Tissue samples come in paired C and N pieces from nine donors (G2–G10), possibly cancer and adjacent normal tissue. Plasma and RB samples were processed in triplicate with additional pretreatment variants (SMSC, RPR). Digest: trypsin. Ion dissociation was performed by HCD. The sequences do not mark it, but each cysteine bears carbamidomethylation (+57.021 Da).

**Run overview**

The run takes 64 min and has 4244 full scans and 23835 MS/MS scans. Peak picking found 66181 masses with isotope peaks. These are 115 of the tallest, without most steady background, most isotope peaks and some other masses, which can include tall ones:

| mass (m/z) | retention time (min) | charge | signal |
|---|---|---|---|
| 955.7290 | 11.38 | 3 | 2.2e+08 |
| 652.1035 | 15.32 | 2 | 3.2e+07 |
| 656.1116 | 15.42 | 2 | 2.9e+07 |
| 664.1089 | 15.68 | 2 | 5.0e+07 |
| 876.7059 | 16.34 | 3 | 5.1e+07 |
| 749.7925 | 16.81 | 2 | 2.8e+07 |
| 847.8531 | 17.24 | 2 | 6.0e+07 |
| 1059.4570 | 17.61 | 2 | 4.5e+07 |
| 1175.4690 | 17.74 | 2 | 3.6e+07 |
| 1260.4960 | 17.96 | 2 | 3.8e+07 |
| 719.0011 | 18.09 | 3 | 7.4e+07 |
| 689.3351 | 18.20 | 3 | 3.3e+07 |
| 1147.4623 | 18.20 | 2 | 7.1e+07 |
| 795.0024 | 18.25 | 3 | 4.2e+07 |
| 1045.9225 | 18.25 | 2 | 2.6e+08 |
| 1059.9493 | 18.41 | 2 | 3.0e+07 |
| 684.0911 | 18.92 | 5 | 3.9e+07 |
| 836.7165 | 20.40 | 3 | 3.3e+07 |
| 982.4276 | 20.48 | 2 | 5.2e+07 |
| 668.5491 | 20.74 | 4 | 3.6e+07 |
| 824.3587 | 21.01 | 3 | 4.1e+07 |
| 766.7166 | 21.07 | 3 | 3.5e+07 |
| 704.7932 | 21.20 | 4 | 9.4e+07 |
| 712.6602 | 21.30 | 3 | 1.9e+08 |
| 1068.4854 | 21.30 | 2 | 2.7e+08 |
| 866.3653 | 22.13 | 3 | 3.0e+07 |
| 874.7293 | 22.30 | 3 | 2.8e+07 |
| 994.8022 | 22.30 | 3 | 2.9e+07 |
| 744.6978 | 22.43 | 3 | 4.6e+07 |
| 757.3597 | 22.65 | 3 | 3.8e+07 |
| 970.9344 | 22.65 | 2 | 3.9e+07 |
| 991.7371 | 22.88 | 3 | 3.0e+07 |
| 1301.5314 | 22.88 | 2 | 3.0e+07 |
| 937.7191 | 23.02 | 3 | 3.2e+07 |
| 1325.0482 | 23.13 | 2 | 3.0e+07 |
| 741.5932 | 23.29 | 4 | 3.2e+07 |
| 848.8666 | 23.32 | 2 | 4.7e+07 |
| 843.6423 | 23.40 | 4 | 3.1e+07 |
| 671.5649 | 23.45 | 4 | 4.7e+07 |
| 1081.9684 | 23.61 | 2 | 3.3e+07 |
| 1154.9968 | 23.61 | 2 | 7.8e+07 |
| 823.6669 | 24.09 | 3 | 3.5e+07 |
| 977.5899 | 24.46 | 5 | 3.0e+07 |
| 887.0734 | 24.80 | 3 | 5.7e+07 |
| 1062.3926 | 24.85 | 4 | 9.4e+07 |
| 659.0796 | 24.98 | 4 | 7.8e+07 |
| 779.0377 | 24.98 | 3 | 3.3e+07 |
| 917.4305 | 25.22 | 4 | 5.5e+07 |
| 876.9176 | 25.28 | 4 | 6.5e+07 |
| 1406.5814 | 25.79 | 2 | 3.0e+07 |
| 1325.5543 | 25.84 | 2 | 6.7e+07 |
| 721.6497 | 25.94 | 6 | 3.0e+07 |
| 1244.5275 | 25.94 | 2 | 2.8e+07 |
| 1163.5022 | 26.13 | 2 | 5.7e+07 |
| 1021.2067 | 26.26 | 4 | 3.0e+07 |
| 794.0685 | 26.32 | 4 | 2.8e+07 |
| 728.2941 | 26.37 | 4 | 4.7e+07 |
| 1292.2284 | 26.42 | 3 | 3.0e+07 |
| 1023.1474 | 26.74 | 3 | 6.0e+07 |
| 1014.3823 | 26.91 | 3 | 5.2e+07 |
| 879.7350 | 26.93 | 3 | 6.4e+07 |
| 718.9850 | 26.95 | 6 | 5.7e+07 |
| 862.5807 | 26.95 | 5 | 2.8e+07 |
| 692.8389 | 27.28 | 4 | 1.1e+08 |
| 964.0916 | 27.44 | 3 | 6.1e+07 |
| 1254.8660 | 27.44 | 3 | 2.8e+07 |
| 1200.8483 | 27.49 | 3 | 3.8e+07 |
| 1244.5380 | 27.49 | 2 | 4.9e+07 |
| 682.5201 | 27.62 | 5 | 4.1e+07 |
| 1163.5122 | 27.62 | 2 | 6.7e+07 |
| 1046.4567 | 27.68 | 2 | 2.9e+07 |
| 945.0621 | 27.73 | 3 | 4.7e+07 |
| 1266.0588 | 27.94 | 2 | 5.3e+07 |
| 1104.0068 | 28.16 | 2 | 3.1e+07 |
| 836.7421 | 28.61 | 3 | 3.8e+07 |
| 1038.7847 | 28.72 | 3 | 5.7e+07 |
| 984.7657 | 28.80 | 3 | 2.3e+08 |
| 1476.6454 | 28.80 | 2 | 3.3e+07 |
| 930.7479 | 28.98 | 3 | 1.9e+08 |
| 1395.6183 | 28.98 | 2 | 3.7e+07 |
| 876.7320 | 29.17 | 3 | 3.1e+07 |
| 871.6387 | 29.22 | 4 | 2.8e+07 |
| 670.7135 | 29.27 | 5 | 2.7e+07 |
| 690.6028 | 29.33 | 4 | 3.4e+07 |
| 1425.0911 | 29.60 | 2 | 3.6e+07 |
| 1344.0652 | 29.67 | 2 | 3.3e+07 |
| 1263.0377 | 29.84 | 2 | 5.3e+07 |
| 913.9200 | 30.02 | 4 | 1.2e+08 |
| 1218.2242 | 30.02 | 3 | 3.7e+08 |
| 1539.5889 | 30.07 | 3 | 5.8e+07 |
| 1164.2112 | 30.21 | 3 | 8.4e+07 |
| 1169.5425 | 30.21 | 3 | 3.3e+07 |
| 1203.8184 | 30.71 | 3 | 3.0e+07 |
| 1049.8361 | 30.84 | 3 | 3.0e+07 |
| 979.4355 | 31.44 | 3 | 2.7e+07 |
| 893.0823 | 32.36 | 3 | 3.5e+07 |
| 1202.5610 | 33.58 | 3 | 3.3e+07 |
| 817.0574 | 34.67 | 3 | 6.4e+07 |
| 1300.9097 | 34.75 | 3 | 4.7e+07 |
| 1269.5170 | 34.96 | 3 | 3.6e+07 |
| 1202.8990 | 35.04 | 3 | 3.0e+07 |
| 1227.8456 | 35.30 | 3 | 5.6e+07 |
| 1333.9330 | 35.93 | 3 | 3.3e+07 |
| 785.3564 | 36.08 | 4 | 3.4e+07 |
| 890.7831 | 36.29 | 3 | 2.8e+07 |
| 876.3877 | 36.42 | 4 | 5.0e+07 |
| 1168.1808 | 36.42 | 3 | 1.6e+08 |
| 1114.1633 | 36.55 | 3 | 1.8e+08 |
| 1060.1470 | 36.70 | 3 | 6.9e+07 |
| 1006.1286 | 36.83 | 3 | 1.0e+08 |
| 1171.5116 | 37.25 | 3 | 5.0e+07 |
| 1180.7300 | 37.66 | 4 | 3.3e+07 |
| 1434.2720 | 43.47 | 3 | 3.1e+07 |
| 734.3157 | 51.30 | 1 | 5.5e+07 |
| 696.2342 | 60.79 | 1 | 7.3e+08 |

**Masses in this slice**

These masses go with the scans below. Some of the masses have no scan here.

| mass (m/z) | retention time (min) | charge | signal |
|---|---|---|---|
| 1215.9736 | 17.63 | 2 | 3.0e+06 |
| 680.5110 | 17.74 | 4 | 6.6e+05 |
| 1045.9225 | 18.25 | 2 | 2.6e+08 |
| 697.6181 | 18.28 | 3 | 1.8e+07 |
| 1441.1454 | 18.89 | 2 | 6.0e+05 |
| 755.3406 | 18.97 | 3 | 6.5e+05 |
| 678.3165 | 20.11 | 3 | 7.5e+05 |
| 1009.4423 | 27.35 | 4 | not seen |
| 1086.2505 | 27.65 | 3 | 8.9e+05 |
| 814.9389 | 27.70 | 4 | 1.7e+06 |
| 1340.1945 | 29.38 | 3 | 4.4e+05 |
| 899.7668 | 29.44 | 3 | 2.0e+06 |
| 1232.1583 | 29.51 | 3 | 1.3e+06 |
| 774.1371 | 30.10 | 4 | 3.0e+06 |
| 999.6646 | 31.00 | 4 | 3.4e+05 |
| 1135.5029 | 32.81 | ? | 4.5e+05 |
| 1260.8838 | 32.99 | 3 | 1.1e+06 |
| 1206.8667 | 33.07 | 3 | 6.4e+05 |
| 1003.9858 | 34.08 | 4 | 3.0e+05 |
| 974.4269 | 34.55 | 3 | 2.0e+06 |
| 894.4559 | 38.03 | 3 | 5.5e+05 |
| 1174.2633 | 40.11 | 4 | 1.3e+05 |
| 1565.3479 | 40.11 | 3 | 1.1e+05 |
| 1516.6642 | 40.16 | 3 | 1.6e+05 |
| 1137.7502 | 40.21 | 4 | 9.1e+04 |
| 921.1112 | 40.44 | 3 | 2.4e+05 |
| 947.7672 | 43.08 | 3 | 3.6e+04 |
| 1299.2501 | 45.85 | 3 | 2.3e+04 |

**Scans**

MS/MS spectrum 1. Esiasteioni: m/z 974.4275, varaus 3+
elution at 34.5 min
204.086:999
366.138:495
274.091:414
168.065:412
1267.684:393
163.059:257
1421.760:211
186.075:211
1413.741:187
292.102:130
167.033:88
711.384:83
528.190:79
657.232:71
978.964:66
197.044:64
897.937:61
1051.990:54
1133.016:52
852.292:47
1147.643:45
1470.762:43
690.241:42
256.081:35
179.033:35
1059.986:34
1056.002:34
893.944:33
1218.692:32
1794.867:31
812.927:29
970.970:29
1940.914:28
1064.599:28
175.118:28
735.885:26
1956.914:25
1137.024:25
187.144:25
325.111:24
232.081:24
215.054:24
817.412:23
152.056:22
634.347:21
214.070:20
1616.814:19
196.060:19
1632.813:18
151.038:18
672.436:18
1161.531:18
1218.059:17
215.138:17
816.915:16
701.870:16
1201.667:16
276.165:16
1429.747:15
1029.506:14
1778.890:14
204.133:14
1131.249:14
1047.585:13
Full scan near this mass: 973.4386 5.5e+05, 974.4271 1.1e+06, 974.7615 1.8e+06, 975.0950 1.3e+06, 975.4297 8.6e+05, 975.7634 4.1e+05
Peak assignments: oxonium HexNAc-2H2O = 168.065; y1 = 175.118; oxonium HexNAc-H2O = 186.075; int. LT-CO = 187.144; oxonium HexNAc = 204.086; int. LT = 215.138; y2 = 276.165; oxonium HexHexNAc = 366.138; oxonium Hex2HexNAc = 528.190; y6 = 672.436; Y1++ = 711.384; Y2++ = 812.927; Y3++ = 893.944; Y5++ = 1056.002; Y0 = 1218.692; Y1 = 1421.760
Candidate sequences: {"TNMSLGLILTR carrying about 1703 Da of N-glycan of unsettled composition": "high"}

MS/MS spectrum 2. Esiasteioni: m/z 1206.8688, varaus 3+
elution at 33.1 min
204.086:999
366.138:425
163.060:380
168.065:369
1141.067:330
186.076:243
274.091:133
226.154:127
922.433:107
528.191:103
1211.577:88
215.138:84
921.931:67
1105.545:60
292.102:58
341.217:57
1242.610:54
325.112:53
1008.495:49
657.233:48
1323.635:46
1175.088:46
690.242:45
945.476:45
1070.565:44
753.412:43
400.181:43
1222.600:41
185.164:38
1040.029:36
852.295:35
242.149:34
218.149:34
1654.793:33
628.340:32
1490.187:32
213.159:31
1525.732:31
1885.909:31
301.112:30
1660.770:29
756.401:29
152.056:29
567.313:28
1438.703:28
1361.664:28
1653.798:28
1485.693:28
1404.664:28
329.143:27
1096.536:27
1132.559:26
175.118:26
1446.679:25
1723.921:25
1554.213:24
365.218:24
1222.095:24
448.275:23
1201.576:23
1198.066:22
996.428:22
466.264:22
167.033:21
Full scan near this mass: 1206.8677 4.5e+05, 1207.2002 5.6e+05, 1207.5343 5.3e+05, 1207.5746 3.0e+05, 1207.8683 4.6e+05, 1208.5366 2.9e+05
Peak assignments: oxonium HexNAc-2H2O = 168.065; a2 = 185.164; oxonium HexNAc-H2O = 186.076; oxonium HexNAc = 204.086; b2 = 213.159; y2 = 218.149; int. LQ = 242.149; b3 = 341.217; y3 = 365.218; oxonium HexHexNAc = 366.138; y4 = 466.264; oxonium Hex2HexNAc = 528.191; y5 = 567.313; b5 = 628.340; b7 = 756.401; y9 = 1008.495; b11 = 1070.565; Y1++ = 1141.067; Y2++ = 1242.610; Y3++ = 1323.635; Y4++ = 1404.664; Y5++ = 1485.693
Candidate sequences: {"VLQWTGASGGLPTNETTFAK with an N-glycan of about 1541 Da, composition not settled": "high"}

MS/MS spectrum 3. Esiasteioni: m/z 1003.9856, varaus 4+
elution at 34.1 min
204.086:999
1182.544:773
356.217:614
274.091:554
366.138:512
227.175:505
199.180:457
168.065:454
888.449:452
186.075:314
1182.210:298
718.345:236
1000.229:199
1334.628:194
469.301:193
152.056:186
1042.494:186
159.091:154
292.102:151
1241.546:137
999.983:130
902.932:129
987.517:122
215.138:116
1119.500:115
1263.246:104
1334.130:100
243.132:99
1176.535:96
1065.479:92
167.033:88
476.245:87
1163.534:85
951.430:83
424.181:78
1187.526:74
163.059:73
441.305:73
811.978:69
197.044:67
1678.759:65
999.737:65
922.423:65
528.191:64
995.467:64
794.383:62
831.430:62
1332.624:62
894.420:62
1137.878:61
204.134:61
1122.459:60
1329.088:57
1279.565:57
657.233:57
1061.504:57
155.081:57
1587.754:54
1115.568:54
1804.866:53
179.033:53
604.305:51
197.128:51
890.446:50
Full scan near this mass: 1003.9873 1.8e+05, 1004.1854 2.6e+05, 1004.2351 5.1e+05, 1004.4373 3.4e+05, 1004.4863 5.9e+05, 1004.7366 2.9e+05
Peak assignments: a2 = 199.180; y2 = 204.134; b2 = 227.175; b3 = 356.217; int. PGPGD = 424.181; a4 = 441.305; b4 = 469.301; y5 = 476.245; y6 = 604.305; y7 = 718.345; y8 = 831.430; y9 = 888.449; y10 = 987.517; b30+++ = 1042.494; b31+++ = 1061.504; y11 = 1115.568; y35+++ = 1182.210; y35+++ M+1 = 1182.544; y13 = 1332.624
Candidate sequences: {"ILEIPGPGDNQHFGDLHQTELGPSGAGCQVGINQNGTGK": "high"}

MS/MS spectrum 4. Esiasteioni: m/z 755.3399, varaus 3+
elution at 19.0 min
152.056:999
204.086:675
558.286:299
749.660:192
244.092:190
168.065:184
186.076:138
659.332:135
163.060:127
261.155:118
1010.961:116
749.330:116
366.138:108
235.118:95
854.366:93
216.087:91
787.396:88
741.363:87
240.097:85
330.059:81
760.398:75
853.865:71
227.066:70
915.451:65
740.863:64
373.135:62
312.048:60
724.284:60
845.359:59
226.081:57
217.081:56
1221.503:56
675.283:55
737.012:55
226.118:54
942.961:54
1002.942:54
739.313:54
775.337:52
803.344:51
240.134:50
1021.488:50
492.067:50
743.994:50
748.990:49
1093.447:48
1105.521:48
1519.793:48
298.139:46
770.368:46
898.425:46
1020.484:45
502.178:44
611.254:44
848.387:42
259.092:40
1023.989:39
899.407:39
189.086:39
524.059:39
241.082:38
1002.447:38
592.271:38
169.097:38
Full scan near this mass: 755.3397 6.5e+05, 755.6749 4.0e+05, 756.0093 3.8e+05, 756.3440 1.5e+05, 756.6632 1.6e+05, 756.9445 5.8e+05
Peak assignments: b2-H2O = 226.081; b2-NH3 = 227.066; b2 = 244.092; y2 = 261.155; int. PAE = 298.139; b3 = 373.135; b4 = 502.178; y5 = 558.286; int. PHVEE = 592.271; b10++ = 611.254; y6 = 659.332; b11++ = 675.283; b12++ = 739.313; parent-H2O+++ = 749.330; parent-NH3+++ = 749.660; y7-NH3 = 770.368; y7 = 787.396; b13++ = 803.344; b14-NH3++ = 845.359; b14++ = 853.865; b14++ M+1 = 854.366; y8-NH3 = 898.425; y8 = 915.451; y17++ = 1010.961; b9 = 1093.447; b10 = 1221.503
Candidate sequences: {"DQEEPHVEEQQQQTPAENK": "very high"}

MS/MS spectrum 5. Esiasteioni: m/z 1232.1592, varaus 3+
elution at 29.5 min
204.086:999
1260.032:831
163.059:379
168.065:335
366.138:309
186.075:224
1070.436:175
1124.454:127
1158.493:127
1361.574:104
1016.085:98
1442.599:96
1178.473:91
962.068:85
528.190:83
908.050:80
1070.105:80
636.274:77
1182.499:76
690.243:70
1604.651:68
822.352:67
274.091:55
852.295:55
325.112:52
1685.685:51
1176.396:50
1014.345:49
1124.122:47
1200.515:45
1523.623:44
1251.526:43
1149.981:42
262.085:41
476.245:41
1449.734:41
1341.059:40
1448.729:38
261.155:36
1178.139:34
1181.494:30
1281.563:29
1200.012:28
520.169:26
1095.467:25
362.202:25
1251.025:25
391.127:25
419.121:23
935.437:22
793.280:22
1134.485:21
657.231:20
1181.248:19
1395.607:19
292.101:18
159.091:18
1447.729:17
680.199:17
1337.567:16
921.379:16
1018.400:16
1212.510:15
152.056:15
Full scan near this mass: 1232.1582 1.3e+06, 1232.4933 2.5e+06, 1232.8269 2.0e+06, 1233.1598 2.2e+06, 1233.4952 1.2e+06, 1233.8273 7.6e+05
Peak assignments: immonium W = 159.091; oxonium HexNAc-2H2O = 168.065; oxonium HexNAc-H2O = 186.075; oxonium HexNAc = 204.086; y2 = 261.155; b2 = 262.085; y3 = 362.202; oxonium HexHexNAc = 366.138; b3 = 391.127; int. CEE = 419.121; y4 = 476.245; b4 = 520.169; oxonium Hex2HexNAc = 528.190; y5 = 636.274; b5 = 680.199; b6 = 793.280; y6 = 822.352; Y2+++ = 908.050; b7 = 921.379; y7 = 935.437; Y3+++ = 962.068; Y4+++ = 1016.085; b8-NH3 = 1018.400; Y5+++ = 1070.105; Y5+++ M+1 = 1070.436; y8 = 1095.467; b9 = 1134.485; Y0++ = 1158.493; y9 = 1182.499; Y1++ = 1260.032; y10 = 1281.563; Y2++ = 1361.574; y11 = 1395.607; Y3++ = 1442.599; Y4++ = 1523.623; Y5++ = 1604.651
Candidate sequences: {"TCEECLKNVSCLWCNTNK plus an N-glycan near 1378 Da; its composition is open": "high"}

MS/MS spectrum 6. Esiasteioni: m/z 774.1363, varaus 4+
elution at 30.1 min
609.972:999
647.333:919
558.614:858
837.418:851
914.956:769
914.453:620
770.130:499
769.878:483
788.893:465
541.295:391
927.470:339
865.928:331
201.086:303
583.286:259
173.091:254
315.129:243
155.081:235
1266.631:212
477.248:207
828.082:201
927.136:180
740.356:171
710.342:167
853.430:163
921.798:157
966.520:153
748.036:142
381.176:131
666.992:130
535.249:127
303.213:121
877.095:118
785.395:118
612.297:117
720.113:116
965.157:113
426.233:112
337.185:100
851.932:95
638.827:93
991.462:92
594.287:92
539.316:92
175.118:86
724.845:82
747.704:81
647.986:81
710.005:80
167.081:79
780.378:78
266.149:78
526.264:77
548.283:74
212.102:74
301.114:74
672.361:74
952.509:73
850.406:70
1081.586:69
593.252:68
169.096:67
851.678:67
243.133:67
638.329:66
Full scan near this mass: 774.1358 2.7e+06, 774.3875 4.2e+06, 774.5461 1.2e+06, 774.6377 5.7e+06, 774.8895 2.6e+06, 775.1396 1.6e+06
Peak assignments: int. PG = 155.081; int. PA = 169.096; a2 = 173.091; b2 = 201.086; int. NP = 212.102; int. LE = 243.133; int. PPA = 266.149; int. EGN = 301.114; y2 = 303.213; b3 = 315.129; int. PPAD = 381.176; int. PSIQ = 426.233; y15+++ = 526.264; int. PGPPAD = 535.249; int. PSIQL = 539.316; y10++ = 541.295; y16+++ = 558.614; int. PPADPD = 593.252; b6-H2O = 594.287; y18+++ = 609.972; b6 = 612.297; y12-H2O++ = 638.329; y12-NH3++ = 638.827; y12++ = 647.333; y19+++ = 647.986; y20+++ = 666.992; y21+++ = 710.005; y21+++ M+1 = 710.342; b7 = 740.356; y22+++ = 747.704; y22+++ M+1 = 748.036; parent-NH3++++ = 769.878; parent-NH3++++ M+1 = 770.130; y15-NH3++ = 780.378; y23+++ = 785.395; y15++ = 788.893; y24+++ = 828.082; y16++ = 837.418; b8 = 853.430; y17++ = 865.928; y18++ = 914.453; y18++ M+1 = 914.956; y27+++ = 927.136; y27+++ M+1 = 927.470; y28+++ = 965.157; b9 = 966.520; y10 = 1081.586; b12 = 1266.631
Candidate sequences: {"AENPSIQLLEGNPGPPADPDGGPRPQADRK": "very high"}

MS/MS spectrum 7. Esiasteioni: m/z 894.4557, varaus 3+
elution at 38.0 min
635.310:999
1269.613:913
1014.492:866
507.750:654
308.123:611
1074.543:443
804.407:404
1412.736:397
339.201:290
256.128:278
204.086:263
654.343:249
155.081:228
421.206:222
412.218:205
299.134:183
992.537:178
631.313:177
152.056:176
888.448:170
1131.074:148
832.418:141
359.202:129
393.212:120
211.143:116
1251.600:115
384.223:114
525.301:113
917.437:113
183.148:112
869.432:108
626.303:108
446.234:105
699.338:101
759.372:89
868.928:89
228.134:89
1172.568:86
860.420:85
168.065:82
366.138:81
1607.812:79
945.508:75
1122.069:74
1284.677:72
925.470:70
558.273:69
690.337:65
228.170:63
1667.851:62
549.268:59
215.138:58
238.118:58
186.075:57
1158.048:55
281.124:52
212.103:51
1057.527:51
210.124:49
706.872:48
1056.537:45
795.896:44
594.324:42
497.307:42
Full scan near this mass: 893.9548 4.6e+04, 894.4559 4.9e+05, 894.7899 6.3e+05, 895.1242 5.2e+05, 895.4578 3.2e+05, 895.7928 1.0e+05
Peak assignments: int. PG = 155.081; int. IP-CO = 183.148; int. IP = 211.143; int. NI = 228.134; int. PGT-H2O = 238.118; int. PGT = 256.128; int. PSN-H2O = 281.124; int. PSN = 299.134; b3 = 308.123; int. PLQ = 339.201; y3 = 359.202; a4 = 393.212; int. IPSN = 412.218; b4 = 421.206; y4 = 446.234; y10++ = 507.750; int. PSNIL = 525.301; y11-H2O++ = 549.268; y11++ = 558.273; int. PLQPGT = 594.324; y13-H2O++ = 626.303; y6 = 631.313; y13++ = 635.310; int. PSNILE = 654.343; y14-H2O++ = 690.337; y14++ = 699.338; y7 = 759.372; y16-NH3++ = 795.896; y16++ = 804.407; b8 = 832.418; y8 = 860.420; y17++ = 868.928; y17++ M+1 = 869.432; parent-H2O+++ = 888.448; y9 = 917.437; y18++ = 925.470; b9 = 945.508; y10 = 1014.492; b10-H2O = 1056.537; b10 = 1074.543; y22-H2O++ = 1122.069; y22++ = 1131.074; y12 = 1172.568; y13-H2O = 1251.600; y13 = 1269.613; b12 = 1284.677; b13 = 1412.736; y16 = 1607.812; b16 = 1667.851
Candidate sequences: {"SGYIPSNILEPLQPGTPGTQGQSPSR": "very high"}

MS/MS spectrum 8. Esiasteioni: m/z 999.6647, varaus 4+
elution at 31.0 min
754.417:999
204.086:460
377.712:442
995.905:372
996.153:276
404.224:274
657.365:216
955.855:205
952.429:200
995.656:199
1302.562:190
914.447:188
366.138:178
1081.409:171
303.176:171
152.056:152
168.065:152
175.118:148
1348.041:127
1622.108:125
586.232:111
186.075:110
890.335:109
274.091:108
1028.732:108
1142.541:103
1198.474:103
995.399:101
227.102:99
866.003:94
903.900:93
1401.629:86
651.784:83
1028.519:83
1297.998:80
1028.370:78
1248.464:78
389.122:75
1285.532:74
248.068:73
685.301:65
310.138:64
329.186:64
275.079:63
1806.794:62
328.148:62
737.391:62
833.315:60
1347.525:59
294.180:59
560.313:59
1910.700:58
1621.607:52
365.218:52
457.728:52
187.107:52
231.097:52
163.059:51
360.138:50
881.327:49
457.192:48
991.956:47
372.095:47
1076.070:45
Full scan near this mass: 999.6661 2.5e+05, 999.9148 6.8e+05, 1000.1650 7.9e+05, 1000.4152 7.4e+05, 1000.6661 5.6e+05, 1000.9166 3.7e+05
Peak assignments: y1 = 175.118; int. SV = 187.107; int. PE = 227.102; int. ET = 231.097; b2 = 248.068; int. CN = 275.079; y3 = 303.176; int. PET-H2O = 310.138; int. PET = 328.148; y7++ = 329.186; int. ETE = 360.138; y8++ = 377.712; int. CNN = 389.122; y4 = 404.224; int. PETE = 457.192; y9++ = 457.728; y6 = 560.313; int. PETEE = 586.232; y12++ = 651.784; y7 = 657.365; int. PETEEV = 685.301; y8-NH3 = 737.391; y8 = 754.417; b15-H2O++ = 881.327; b7 = 890.335; y9 = 914.447; b16++ = 955.855; parent-NH3++++ = 995.399; parent-NH3++++ M+1 = 995.656; parent-NH3++++ M+2 = 995.905; parent-NH3++++ M+3 = 996.153; b27+++ = 1081.409; y11 = 1142.541; b21++ = 1248.464; y12-NH3 = 1285.532; b22++ = 1297.998; y12 = 1302.562; b23++ = 1347.525; y13 = 1401.629; b27++ = 1621.607; b27++ M+1 = 1622.108; b16 = 1910.700
Candidate sequences: {"SCKPCPCHN[Deamidated]GFSCSVMPETEEVVCNNCPPGVTGAR": "very low"}

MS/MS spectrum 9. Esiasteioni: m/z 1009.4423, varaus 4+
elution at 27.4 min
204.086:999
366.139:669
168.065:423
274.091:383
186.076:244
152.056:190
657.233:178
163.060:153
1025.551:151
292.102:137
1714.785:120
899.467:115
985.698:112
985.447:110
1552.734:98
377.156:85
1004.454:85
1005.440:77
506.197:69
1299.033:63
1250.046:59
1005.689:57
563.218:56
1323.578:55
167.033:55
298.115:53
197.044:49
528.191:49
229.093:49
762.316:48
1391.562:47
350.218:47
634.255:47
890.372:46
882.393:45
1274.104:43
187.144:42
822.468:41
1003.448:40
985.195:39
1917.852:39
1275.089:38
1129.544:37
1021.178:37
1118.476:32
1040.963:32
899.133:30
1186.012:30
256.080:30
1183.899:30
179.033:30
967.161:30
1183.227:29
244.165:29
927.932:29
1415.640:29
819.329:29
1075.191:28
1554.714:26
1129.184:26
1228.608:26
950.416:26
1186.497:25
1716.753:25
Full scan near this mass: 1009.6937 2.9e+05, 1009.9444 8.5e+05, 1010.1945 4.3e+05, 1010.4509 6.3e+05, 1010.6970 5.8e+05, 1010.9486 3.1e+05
Peak assignments: -
Candidate sequences: no peptide assigned

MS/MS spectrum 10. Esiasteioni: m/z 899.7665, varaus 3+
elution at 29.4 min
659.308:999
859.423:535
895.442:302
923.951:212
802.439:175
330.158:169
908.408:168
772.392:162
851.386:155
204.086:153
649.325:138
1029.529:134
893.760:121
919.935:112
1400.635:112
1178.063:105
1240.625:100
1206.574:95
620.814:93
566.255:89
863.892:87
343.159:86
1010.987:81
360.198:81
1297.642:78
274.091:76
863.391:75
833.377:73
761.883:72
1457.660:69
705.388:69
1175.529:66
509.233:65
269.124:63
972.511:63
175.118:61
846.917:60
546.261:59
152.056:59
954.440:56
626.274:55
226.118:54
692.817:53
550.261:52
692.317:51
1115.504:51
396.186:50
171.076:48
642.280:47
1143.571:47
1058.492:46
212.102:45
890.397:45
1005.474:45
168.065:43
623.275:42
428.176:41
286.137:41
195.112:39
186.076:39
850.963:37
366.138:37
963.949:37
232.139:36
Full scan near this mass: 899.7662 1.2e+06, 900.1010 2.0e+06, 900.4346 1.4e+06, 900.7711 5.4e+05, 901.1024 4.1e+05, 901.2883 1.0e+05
Peak assignments: int. GP[Oxidation] = 171.076; y1 = 175.118; int. PN = 212.102; int. PQ = 226.118; y2 = 232.139; int. GPN = 269.124; b3 = 286.137; y6++ = 330.158; b4 = 343.159; y3 = 360.198; int. P[Oxidation]GPQ = 396.186; int. P[Oxidation]GEQ = 428.176; int. P[Oxidation]P[Oxidation]GPQ = 509.233; y5 = 546.261; int. P[Oxidation]GPQGP = 550.261; int. P[Oxidation]P[Oxidation]GPQG = 566.255; y12++ = 620.814; b7 = 626.274; y6-NH3 = 642.280; y13++ = 649.325; y6 = 659.308; y15++ = 761.883; y7 = 772.392; b9-H2O = 833.377; y17++ = 846.917; b9 = 851.386; y8 = 859.423; b10-H2O = 890.397; parent-H2O+++ = 893.760; y18++ = 895.442; b10 = 908.408; y19++ = 923.951; y9 = 972.511; y10 = 1029.529; y11 = 1143.571; b13 = 1175.529; y24++ = 1178.063; y25++ = 1206.574; y12 = 1240.625; y13 = 1297.642; b15 = 1400.635; b16 = 1457.660
Candidate sequences: {"GDIGP[Oxidation]P[Oxidation]GPQGPP[Oxidation]GPQGPNGLSIP[Oxidation]GEQGR": "moderate", "GDIGPP[Oxidation]GP[Oxidation]QGPP[Oxidation]GPQGPNGLSIP[Oxidation]GEQGR": "very low"}

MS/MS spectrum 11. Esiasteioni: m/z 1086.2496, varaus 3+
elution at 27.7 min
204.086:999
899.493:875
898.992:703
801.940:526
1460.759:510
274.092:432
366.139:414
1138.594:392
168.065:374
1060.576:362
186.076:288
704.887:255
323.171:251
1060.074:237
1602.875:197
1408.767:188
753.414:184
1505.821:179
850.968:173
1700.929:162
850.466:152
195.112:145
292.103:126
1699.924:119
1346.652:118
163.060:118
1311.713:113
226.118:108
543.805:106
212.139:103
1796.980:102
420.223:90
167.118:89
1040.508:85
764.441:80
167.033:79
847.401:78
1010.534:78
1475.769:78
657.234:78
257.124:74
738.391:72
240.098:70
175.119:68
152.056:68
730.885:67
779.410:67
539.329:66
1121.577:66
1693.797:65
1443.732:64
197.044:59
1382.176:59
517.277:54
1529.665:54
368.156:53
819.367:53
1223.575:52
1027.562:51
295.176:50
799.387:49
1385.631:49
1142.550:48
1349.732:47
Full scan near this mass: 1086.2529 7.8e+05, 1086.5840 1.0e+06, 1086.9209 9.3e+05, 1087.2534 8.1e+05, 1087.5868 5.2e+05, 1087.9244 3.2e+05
Peak assignments: int. PP-CO = 167.118; y1 = 175.119; int. PP = 195.112; int. QP = 226.118; int. QQ = 257.124; int. QPP = 323.171; int. PPQP = 420.223; int. PPQPP = 517.277; y5 = 539.329; y10++ = 543.805; y13++ = 704.887; b12++ = 730.885; y14++ = 753.414; y7 = 764.441; b13++ = 779.410; y15++ = 801.940; y16++ = 850.466; y16++ M+1 = 850.968; y17++ = 898.992; y17++ M+1 = 899.493; b8 = 1010.534; y20++ = 1060.074; y20++ M+1 = 1060.576; b9-NH3 = 1121.577; b9 = 1138.594; y12 = 1311.713; y13 = 1408.767; b12-NH3 = 1443.732; b12 = 1460.759; y14 = 1505.821; y15 = 1602.875; y16 = 1699.924; y16 M+1 = 1700.929; y17 = 1796.980
Candidate sequences: {"KLQQQQQQQPPQPPPPPPQPPQPQPGPLR": "high"}

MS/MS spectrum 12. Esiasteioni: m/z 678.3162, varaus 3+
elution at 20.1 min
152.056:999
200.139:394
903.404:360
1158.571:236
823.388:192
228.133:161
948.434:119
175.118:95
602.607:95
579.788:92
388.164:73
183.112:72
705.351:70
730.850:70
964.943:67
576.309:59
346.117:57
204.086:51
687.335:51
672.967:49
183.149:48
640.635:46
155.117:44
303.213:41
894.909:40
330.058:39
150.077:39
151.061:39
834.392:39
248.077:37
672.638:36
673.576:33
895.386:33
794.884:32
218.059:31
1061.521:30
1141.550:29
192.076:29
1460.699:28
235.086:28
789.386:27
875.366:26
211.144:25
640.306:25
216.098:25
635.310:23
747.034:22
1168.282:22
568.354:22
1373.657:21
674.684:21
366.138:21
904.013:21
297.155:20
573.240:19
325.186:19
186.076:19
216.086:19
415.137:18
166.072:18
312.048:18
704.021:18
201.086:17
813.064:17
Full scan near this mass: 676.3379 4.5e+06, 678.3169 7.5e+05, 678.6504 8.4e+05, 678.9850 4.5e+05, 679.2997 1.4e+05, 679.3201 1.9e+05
Peak assignments: y1 = 175.118; int. PL-CO = 183.149; a2 = 200.139; int. PL = 211.144; int. QS = 216.098; int. CG = 218.059; b2 = 228.133; y2 = 303.213; int. PLN = 325.186; int. CGQ = 346.117; b3 = 388.164; b5 = 573.240; y5 = 576.309; y10++ = 579.788; y16+++ = 602.607; y11-NH3++ = 635.310; parent-NH3+++ = 672.638; parent-NH3+++ M+1 = 672.967; y12++ = 687.335; y6 = 705.351; y13++ = 730.850; y14++ = 794.884; y15++ = 823.388; y7 = 834.392; b8 = 875.366; y16++ = 903.404; y8 = 948.434; y9 = 1061.521; y10-NH3 = 1141.550; y10 = 1158.571; y12 = 1373.657; y13 = 1460.699
Candidate sequences: {"NLCGQSSQPLNEEGSEKR": "very high"}

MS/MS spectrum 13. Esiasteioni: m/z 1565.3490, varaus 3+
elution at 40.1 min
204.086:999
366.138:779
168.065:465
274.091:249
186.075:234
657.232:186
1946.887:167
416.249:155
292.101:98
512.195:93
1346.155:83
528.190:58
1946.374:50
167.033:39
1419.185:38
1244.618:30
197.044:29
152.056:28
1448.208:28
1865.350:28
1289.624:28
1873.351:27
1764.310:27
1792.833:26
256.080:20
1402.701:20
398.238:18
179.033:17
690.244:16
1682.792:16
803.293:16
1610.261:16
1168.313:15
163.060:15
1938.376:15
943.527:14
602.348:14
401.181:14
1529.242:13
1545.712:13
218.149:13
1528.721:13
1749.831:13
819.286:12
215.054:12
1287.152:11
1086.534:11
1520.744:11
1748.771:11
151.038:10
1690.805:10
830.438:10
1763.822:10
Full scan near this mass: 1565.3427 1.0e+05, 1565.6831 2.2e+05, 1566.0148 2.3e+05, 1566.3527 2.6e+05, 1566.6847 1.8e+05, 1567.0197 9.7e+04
Peak assignments: oxonium HexNAc-2H2O = 168.065; oxonium HexNAc-H2O = 186.075; oxonium HexNAc = 204.086; y2 = 218.149; oxonium NeuAc-H2O = 274.091; oxonium NeuAc = 292.101; oxonium HexHexNAc = 366.138; y4-H2O = 398.238; b4-H2O = 401.181; y4 = 416.249; oxonium HexHexNAcFuc = 512.195; oxonium Hex2HexNAc = 528.190; y6 = 602.348; oxonium HexHexNAcNeuAc = 657.232; b8 = 830.438; b9 = 943.527; y11 = 1086.534; Y0++ = 1244.618; b12 = 1289.624; Y1++ = 1346.155; b13 = 1402.701; Y1+Fuc++ = 1419.185; y15 = 1545.712
Candidate sequences: {"GPYTLQGLLGCELGPDNTSVPTAK carrying about 2206 Da of N-glycan of unsettled composition": "high"}

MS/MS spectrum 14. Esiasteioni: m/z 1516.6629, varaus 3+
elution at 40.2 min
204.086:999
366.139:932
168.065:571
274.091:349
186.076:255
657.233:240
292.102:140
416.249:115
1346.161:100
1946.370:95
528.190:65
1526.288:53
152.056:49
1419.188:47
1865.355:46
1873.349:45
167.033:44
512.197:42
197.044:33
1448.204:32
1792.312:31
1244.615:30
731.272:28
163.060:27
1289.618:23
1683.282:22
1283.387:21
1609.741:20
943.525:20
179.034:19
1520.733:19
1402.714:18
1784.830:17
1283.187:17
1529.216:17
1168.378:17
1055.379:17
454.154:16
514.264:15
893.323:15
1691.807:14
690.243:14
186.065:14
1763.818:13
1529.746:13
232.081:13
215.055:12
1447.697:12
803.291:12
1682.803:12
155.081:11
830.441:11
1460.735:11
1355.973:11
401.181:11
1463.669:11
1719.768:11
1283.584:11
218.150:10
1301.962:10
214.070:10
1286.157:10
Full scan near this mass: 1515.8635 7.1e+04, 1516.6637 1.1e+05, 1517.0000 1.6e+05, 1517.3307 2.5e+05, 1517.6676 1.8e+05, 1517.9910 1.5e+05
Peak assignments: b2 = 155.081; oxonium HexNAc-2H2O = 168.065; oxonium HexNAc-H2O = 186.076; oxonium HexNAc = 204.086; y2 = 218.150; oxonium NeuAc-H2O = 274.091; oxonium NeuAc = 292.102; oxonium HexHexNAc = 366.139; b4-H2O = 401.181; y4 = 416.249; oxonium HexHexNAcFuc = 512.197; b5-H2O = 514.264; oxonium Hex2HexNAc = 528.190; oxonium HexHexNAcNeuAc = 657.233; b8 = 830.441; b9 = 943.525; Y0++ = 1244.615; b12 = 1289.618; Y1++ = 1346.161; b13 = 1402.714; Y1+Fuc++ = 1419.188; Y2++ = 1447.697; Y2++ M+1 = 1448.204; Y2+Fuc++ = 1520.733; Y4++ = 1609.741
Candidate sequences: {"GPYTLQGLLGCELGPDN[Glycan:HexNAc4Hex5Fuc1NeuAc1]TSVPTAK": "high"}

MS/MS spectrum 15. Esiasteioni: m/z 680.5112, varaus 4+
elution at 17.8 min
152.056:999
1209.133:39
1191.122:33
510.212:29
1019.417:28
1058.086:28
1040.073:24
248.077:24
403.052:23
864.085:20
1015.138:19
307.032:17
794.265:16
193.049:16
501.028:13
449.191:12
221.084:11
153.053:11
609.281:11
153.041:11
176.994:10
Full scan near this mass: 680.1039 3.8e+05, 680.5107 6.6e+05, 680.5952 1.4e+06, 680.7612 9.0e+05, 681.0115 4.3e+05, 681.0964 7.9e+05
Peak assignments: y3 = 449.191; y8++ = 510.212; b15++ = 794.265; y8 = 1019.417
Candidate sequences: {"DGKGDACDHDDDNDGIPDDKDNCR": "low"}

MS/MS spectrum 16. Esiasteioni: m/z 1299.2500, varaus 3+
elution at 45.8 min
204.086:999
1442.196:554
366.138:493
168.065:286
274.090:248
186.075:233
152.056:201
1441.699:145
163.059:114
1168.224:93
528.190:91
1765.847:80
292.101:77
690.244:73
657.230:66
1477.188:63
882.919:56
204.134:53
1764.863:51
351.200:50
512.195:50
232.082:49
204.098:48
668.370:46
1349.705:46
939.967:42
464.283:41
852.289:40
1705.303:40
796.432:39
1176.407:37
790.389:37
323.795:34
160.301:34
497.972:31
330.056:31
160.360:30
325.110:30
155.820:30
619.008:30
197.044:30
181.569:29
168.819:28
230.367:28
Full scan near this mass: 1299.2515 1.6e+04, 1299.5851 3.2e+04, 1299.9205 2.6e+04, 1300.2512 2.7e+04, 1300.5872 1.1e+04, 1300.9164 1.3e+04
Peak assignments: oxonium HexNAc-2H2O = 168.065; oxonium HexNAc-H2O = 186.075; oxonium HexNAc = 204.086; y2 = 204.134; y3 = 351.200; oxonium HexHexNAc = 366.138; y4 = 464.283; oxonium Hex2HexNAc = 528.190; y6 = 668.370; y7 = 796.432; y16++ = 882.919; y12 = 1349.705; Y1++ = 1441.699; Y4++ = 1705.303
Candidate sequences: {"GTEVNTTVIGENDPIDEVQGFLFGK carrying about 1216 Da of N-glycan of unsettled composition": "high"}

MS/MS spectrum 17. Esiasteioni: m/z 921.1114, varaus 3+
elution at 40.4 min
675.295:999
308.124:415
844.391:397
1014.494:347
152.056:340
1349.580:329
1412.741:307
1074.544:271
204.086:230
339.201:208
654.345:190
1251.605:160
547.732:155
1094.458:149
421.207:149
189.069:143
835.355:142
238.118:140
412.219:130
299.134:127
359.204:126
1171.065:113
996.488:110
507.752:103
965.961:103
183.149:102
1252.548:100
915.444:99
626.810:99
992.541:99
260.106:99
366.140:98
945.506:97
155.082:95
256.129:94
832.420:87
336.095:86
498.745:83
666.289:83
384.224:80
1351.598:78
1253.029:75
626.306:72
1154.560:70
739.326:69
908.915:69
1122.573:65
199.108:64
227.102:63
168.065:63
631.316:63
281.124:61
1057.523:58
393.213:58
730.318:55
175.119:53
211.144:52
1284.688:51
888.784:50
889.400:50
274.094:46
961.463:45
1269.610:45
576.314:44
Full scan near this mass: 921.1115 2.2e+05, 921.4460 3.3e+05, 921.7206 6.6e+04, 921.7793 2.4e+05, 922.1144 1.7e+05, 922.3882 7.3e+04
Peak assignments: int. PG = 155.082; y1 = 175.119; int. IP-CO = 183.149; int. TP = 199.108; int. IP = 211.144; int. EP = 227.102; int. PGT-H2O = 238.118; int. PGT = 256.129; int. PSN-H2O = 281.124; int. PSN = 299.134; b3 = 308.124; int. PGT[Phospho] = 336.095; int. PLQ = 339.201; y3 = 359.204; a4 = 393.213; int. IPSN = 412.219; b4 = 421.207; y10-H3PO4++ = 498.745; y10++ = 547.732; y13-H3PO4++ = 626.306; y13-H3PO4++ M+1 = 626.810; y6 = 631.316; int. PSNILE = 654.345; y13-H2O++ = 666.289; y13++ = 675.295; y14-H2O++ = 730.318; y14++ = 739.326; b8 = 832.420; y16++ = 844.391; y17++ = 908.915; parent-NH3+++ = 915.444; b9 = 945.506; y10-H3PO4 = 996.488; b10-NH3 = 1057.523; b10 = 1074.544; y10 = 1094.458; b11-NH3 = 1154.560; y22++ = 1171.065; y13-H3PO4 = 1251.605; y12 = 1252.548; b12 = 1284.688; y13 = 1349.580; b13 = 1412.741
Candidate sequences: {"SGYIPSNILEPLQPGTPGT[Phospho]QGQSPSR": "low", "SGYIPSNILEPLQPGTPGTQGQS[Phospho]PSR": "very low", "SGYIPSNILEPLQPGT[Phospho]PGTQGQSPSR": "very low"}

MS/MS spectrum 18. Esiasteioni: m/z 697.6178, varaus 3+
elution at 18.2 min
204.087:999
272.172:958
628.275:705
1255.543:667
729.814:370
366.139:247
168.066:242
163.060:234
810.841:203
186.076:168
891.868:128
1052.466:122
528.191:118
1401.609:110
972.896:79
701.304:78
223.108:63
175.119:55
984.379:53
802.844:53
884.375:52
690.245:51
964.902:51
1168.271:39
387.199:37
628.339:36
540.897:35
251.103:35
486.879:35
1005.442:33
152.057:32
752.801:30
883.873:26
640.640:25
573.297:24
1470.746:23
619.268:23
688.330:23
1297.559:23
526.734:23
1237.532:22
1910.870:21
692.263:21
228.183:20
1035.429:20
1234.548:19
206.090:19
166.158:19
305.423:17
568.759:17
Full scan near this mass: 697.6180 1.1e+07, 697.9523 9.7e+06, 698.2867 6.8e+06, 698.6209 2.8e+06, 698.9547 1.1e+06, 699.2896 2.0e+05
Peak assignments: oxonium HexNAc-2H2O = 168.066; y1 = 175.119; oxonium HexNAc-H2O = 186.076; oxonium HexNAc = 204.087; a2 = 223.108; b2 = 251.103; y2 = 272.172; oxonium HexHexNAc = 366.139; y3 = 387.199; Y2+++ = 486.879; Y0++ = 526.734; oxonium Hex2HexNAc = 528.191; Y3+++ = 540.897; y5 = 573.297; Y1++ = 628.275; y6 = 688.330; Y1+Fuc++ = 701.304; Y2++ = 729.814; Y2+Fuc++ = 802.844; Y3++ = 810.841; Y4++ = 891.868; Y5++ = 972.896; Y0 = 1052.466; Y1 = 1255.543; Y1+Fuc = 1401.609
Candidate sequences: {"SYN[Glycan:HexNAc2Hex3Fuc1]DSVDPR": "high"}

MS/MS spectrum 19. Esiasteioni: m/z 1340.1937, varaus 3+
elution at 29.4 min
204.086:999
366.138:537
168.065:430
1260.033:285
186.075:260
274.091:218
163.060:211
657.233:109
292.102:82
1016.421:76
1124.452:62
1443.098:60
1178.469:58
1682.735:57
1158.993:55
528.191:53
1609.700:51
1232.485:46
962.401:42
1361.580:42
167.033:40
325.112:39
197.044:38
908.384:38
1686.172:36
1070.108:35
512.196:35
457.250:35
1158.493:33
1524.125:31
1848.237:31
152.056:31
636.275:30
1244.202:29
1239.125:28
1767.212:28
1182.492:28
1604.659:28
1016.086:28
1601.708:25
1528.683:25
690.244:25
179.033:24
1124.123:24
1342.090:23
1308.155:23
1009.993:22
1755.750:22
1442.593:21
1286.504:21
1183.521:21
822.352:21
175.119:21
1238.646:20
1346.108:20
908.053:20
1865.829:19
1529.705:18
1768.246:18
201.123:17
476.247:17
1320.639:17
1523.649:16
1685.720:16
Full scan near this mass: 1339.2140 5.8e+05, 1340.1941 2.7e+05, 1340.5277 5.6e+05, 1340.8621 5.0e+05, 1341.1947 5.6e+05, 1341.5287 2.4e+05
Peak assignments: oxonium HexNAc-2H2O = 168.065; oxonium HexNAc-H2O = 186.075; oxonium HexNAc = 204.086; oxonium HexHexNAc = 366.138; y4 = 476.247; oxonium Hex2HexNAc = 528.191; y5 = 636.275; y6 = 822.352; Y2+++ = 908.053; Y2+++ M+1 = 908.384; Y4+++ = 1016.086; Y4+++ M+1 = 1016.421; Y5+++ = 1070.108; Y0++ = 1158.493; Y0++ M+1 = 1158.993; y9 = 1182.492; Y1++ = 1260.033; Y2++ = 1361.580; Y3++ = 1442.593; Y3++ M+1 = 1443.098; Y4++ = 1523.649; Y5++ = 1604.659
Candidate sequences: {"TCEECLKNVSCLWCNTNK carrying about 1703 Da of N-glycan of unsettled composition": "high"}

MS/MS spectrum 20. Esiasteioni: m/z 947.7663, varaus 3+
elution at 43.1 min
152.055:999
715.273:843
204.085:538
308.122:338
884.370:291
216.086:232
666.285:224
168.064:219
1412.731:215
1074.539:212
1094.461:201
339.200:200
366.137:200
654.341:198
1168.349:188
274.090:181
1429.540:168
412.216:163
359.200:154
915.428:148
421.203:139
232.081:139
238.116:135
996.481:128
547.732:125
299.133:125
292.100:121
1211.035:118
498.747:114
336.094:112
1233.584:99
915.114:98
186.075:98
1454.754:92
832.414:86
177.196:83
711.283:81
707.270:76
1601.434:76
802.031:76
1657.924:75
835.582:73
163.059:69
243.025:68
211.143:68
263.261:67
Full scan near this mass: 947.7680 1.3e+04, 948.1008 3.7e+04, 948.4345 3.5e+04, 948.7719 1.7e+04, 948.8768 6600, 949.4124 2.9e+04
Compared with scan 7, this peptide measures about 159.93 Da heavier. The peaks in common include scan 7's b3, b4, b8, b10, b13 and y3. Shifted by that mass, divided by the ion's charge: scan 7's y13 to 1429.540, y13++ to 715.273, y16++ to 884.370, y22++ to 1211.035.
Peak assignments: int. IP = 211.143; int. PSN = 299.133; b3 = 308.122; int. PGT[Phospho] = 336.094; int. PLQ = 339.200; y3 = 359.200; int. IPSN = 412.216; b4 = 421.203; y10-H3PO4++ = 498.747; y10++ = 547.732; int. PSNILE = 654.341; y13-H3PO4++ = 666.285; y6 = 711.283; y13++ = 715.273; b8 = 832.414; y16++ = 884.370; y10-H3PO4 = 996.481; b10 = 1074.539; y10 = 1094.461; y22++ = 1211.035; b13 = 1412.731; y13 = 1429.540
Candidate sequences: {"SGYIPSNILEPLQPGT[Phospho]PGTQGQS[Phospho]PSR": "high"}

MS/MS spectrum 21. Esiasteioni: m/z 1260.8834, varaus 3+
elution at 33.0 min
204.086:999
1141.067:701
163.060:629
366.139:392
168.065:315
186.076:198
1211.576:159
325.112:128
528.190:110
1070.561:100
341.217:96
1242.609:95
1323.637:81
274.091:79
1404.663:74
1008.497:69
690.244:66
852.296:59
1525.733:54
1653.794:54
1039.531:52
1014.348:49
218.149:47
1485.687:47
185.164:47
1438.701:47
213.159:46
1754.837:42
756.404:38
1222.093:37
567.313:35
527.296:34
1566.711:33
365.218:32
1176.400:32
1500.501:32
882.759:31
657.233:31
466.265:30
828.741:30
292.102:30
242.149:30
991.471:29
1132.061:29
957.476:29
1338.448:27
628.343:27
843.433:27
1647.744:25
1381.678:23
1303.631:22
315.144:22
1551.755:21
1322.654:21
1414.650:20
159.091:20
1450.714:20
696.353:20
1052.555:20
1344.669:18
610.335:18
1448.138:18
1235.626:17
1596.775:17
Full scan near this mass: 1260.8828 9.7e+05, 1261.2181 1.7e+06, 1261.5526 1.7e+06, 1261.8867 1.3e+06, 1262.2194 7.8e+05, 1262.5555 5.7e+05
Peak assignments: immonium W = 159.091; oxonium HexNAc-2H2O = 168.065; a2 = 185.164; oxonium HexNAc-H2O = 186.076; oxonium HexNAc = 204.086; b2 = 213.159; y2 = 218.149; int. LQ = 242.149; int. QW = 315.144; b3 = 341.217; y3 = 365.218; oxonium HexHexNAc = 366.139; y4 = 466.265; b4 = 527.296; oxonium Hex2HexNAc = 528.190; y5 = 567.313; b5-H2O = 610.335; b5 = 628.343; y6 = 696.353; b7 = 756.404; Y2+++ = 828.741; b8 = 843.433; Y3+++ = 882.759; b10 = 957.476; y9-NH3 = 991.471; y9 = 1008.497; Y0++ = 1039.531; b11-H2O = 1052.555; b11 = 1070.561; Y1++ = 1141.067; y12 = 1235.626; Y2++ = 1242.609; y13 = 1322.654; Y3++ = 1323.637; Y4++ = 1404.663; y15 = 1450.714; Y5++ = 1485.687; y16 = 1551.755
Candidate sequences: {"VLQWTGASGGLPTNETTFAK, glycosylated (about 1703 Da of glycan, composition uncertain)": "high"}

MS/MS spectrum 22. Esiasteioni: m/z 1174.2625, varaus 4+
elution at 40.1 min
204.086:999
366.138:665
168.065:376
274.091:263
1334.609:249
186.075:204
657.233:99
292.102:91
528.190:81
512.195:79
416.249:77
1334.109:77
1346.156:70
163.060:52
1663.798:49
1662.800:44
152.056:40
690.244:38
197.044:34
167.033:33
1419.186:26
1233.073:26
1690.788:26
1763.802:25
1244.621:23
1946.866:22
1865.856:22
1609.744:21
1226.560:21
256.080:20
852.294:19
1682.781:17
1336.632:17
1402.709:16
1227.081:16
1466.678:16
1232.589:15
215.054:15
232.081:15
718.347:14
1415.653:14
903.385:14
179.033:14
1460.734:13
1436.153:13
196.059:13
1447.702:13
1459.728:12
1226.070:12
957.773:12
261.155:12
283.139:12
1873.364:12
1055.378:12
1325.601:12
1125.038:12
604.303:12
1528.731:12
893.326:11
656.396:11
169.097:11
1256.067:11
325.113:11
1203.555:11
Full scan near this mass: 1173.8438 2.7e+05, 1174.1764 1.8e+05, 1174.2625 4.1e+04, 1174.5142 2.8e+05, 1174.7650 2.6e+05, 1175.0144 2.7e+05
Peak assignments: -
Candidate sequences: no reliable match

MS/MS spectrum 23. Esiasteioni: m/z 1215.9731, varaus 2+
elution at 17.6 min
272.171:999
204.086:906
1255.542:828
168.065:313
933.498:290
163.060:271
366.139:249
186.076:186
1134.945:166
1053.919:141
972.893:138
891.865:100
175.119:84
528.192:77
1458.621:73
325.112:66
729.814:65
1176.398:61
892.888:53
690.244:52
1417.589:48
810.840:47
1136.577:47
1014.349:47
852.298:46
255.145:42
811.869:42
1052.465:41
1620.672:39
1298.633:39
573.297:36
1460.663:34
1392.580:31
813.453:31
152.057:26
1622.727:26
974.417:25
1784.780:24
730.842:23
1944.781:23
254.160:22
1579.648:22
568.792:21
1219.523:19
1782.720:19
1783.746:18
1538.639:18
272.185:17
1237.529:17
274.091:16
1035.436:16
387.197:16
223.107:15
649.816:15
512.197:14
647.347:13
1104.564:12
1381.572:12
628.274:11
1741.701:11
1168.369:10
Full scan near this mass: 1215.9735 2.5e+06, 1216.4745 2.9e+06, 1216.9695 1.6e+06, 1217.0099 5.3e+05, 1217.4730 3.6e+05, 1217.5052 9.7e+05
Peak assignments: oxonium HexNAc-2H2O = 168.065; y1 = 175.119; oxonium HexNAc-H2O = 186.076; oxonium HexNAc = 204.086; a2 = 223.107; y2-H2O = 254.160; y2-NH3 = 255.145; y2 = 272.171; oxonium HexHexNAc = 366.139; y3 = 387.197; oxonium Hex2HexNAc = 528.192; y5 = 573.297; Y1++ = 628.274; Y2++ = 729.814; Y3++ = 810.840; Y4++ = 891.865; Y5++ = 972.893; Y0 = 1052.465; Y1 = 1255.542; Y2 = 1458.621; Y3 = 1620.672; Y4 = 1782.720; Y5 = 1944.781
Candidate sequences: {"SYNDSVDPR with an N-glycan of about 1378 Da, composition not settled": "high"}

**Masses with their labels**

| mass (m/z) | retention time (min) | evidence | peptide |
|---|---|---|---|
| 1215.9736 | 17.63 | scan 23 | SYNDSVDPR plus an N-glycan near 1378 Da; its composition is open |
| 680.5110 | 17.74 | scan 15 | DGKGDACDHDDDNDGIPDDKDNCR (uncertain) |
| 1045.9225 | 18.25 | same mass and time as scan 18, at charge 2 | SYN[Glycan:HexNAc2Hex3Fuc1]DSVDPR |
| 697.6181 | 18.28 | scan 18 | SYN[Glycan:HexNAc2Hex3Fuc1]DSVDPR |
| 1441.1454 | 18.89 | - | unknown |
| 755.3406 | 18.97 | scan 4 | DQEEPHVEEQQQQTPAENK |
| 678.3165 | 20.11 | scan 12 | NLCGQSSQPLNEEGSEKR |
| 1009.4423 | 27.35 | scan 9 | unknown |
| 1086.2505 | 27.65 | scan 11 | KLQQQQQQQPPQPPPPPPQPPQPQPGPLR |
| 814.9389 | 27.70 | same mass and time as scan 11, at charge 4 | KLQQQQQQQPPQPPPPPPQPPQPQPGPLR |
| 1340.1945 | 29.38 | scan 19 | TCEECLKNVSCLWCNTNK with an N-glycan of about 1703 Da, composition not settled |
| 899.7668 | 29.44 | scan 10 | GDIGP[Oxidation]P[Oxidation]GPQGPP[Oxidation]GPQGPNGLSIP[Oxidation]GEQGR (uncertain) |
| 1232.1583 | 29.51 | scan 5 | TCEECLKNVSCLWCNTNK, glycosylated (about 1378 Da of glycan, composition uncertain) |
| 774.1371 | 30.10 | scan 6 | AENPSIQLLEGNPGPPADPDGGPRPQADRK |
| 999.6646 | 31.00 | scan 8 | SCKPCPCHN[Deamidated]GFSCSVMPETEEVVCNNCPPGVTGAR (only a guess) |
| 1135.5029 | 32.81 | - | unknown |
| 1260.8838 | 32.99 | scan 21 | VLQWTGASGGLPTNETTFAK with an N-glycan of about 1703 Da, composition not settled |
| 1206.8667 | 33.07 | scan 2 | VLQWTGASGGLPTNETTFAK with an N-glycan of about 1541 Da, composition not settled |
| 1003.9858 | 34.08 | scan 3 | ILEIPGPGDNQHFGDLHQTELGPSGAGCQVGINQNGTGK |
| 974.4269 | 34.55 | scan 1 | TNMSLGLILTR plus an N-glycan near 1703 Da; its composition is open |
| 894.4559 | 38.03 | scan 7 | SGYIPSNILEPLQPGTPGTQGQSPSR |
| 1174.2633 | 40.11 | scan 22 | unknown |
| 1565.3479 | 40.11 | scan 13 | GPYTLQGLLGCELGPDNTSVPTAK with an N-glycan of about 2206 Da, composition not settled |
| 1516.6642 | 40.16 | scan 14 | GPYTLQGLLGCELGPDN[Glycan:HexNAc4Hex5Fuc1NeuAc1]TSVPTAK |
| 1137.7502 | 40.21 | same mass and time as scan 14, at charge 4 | GPYTLQGLLGCELGPDN[Glycan:HexNAc4Hex5Fuc1NeuAc1]TSVPTAK |
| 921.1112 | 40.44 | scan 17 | SGYIPSNILEPLQPGTPGT[Phospho]QGQSPSR (only a guess) |
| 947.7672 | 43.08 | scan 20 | SGYIPSNILEPLQPGT[Phospho]PGTQGQS[Phospho]PSR |
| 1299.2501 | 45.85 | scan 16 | GTEVNTTVIGENDPIDEVQGFLFGK plus an N-glycan near 1216 Da; its composition is open |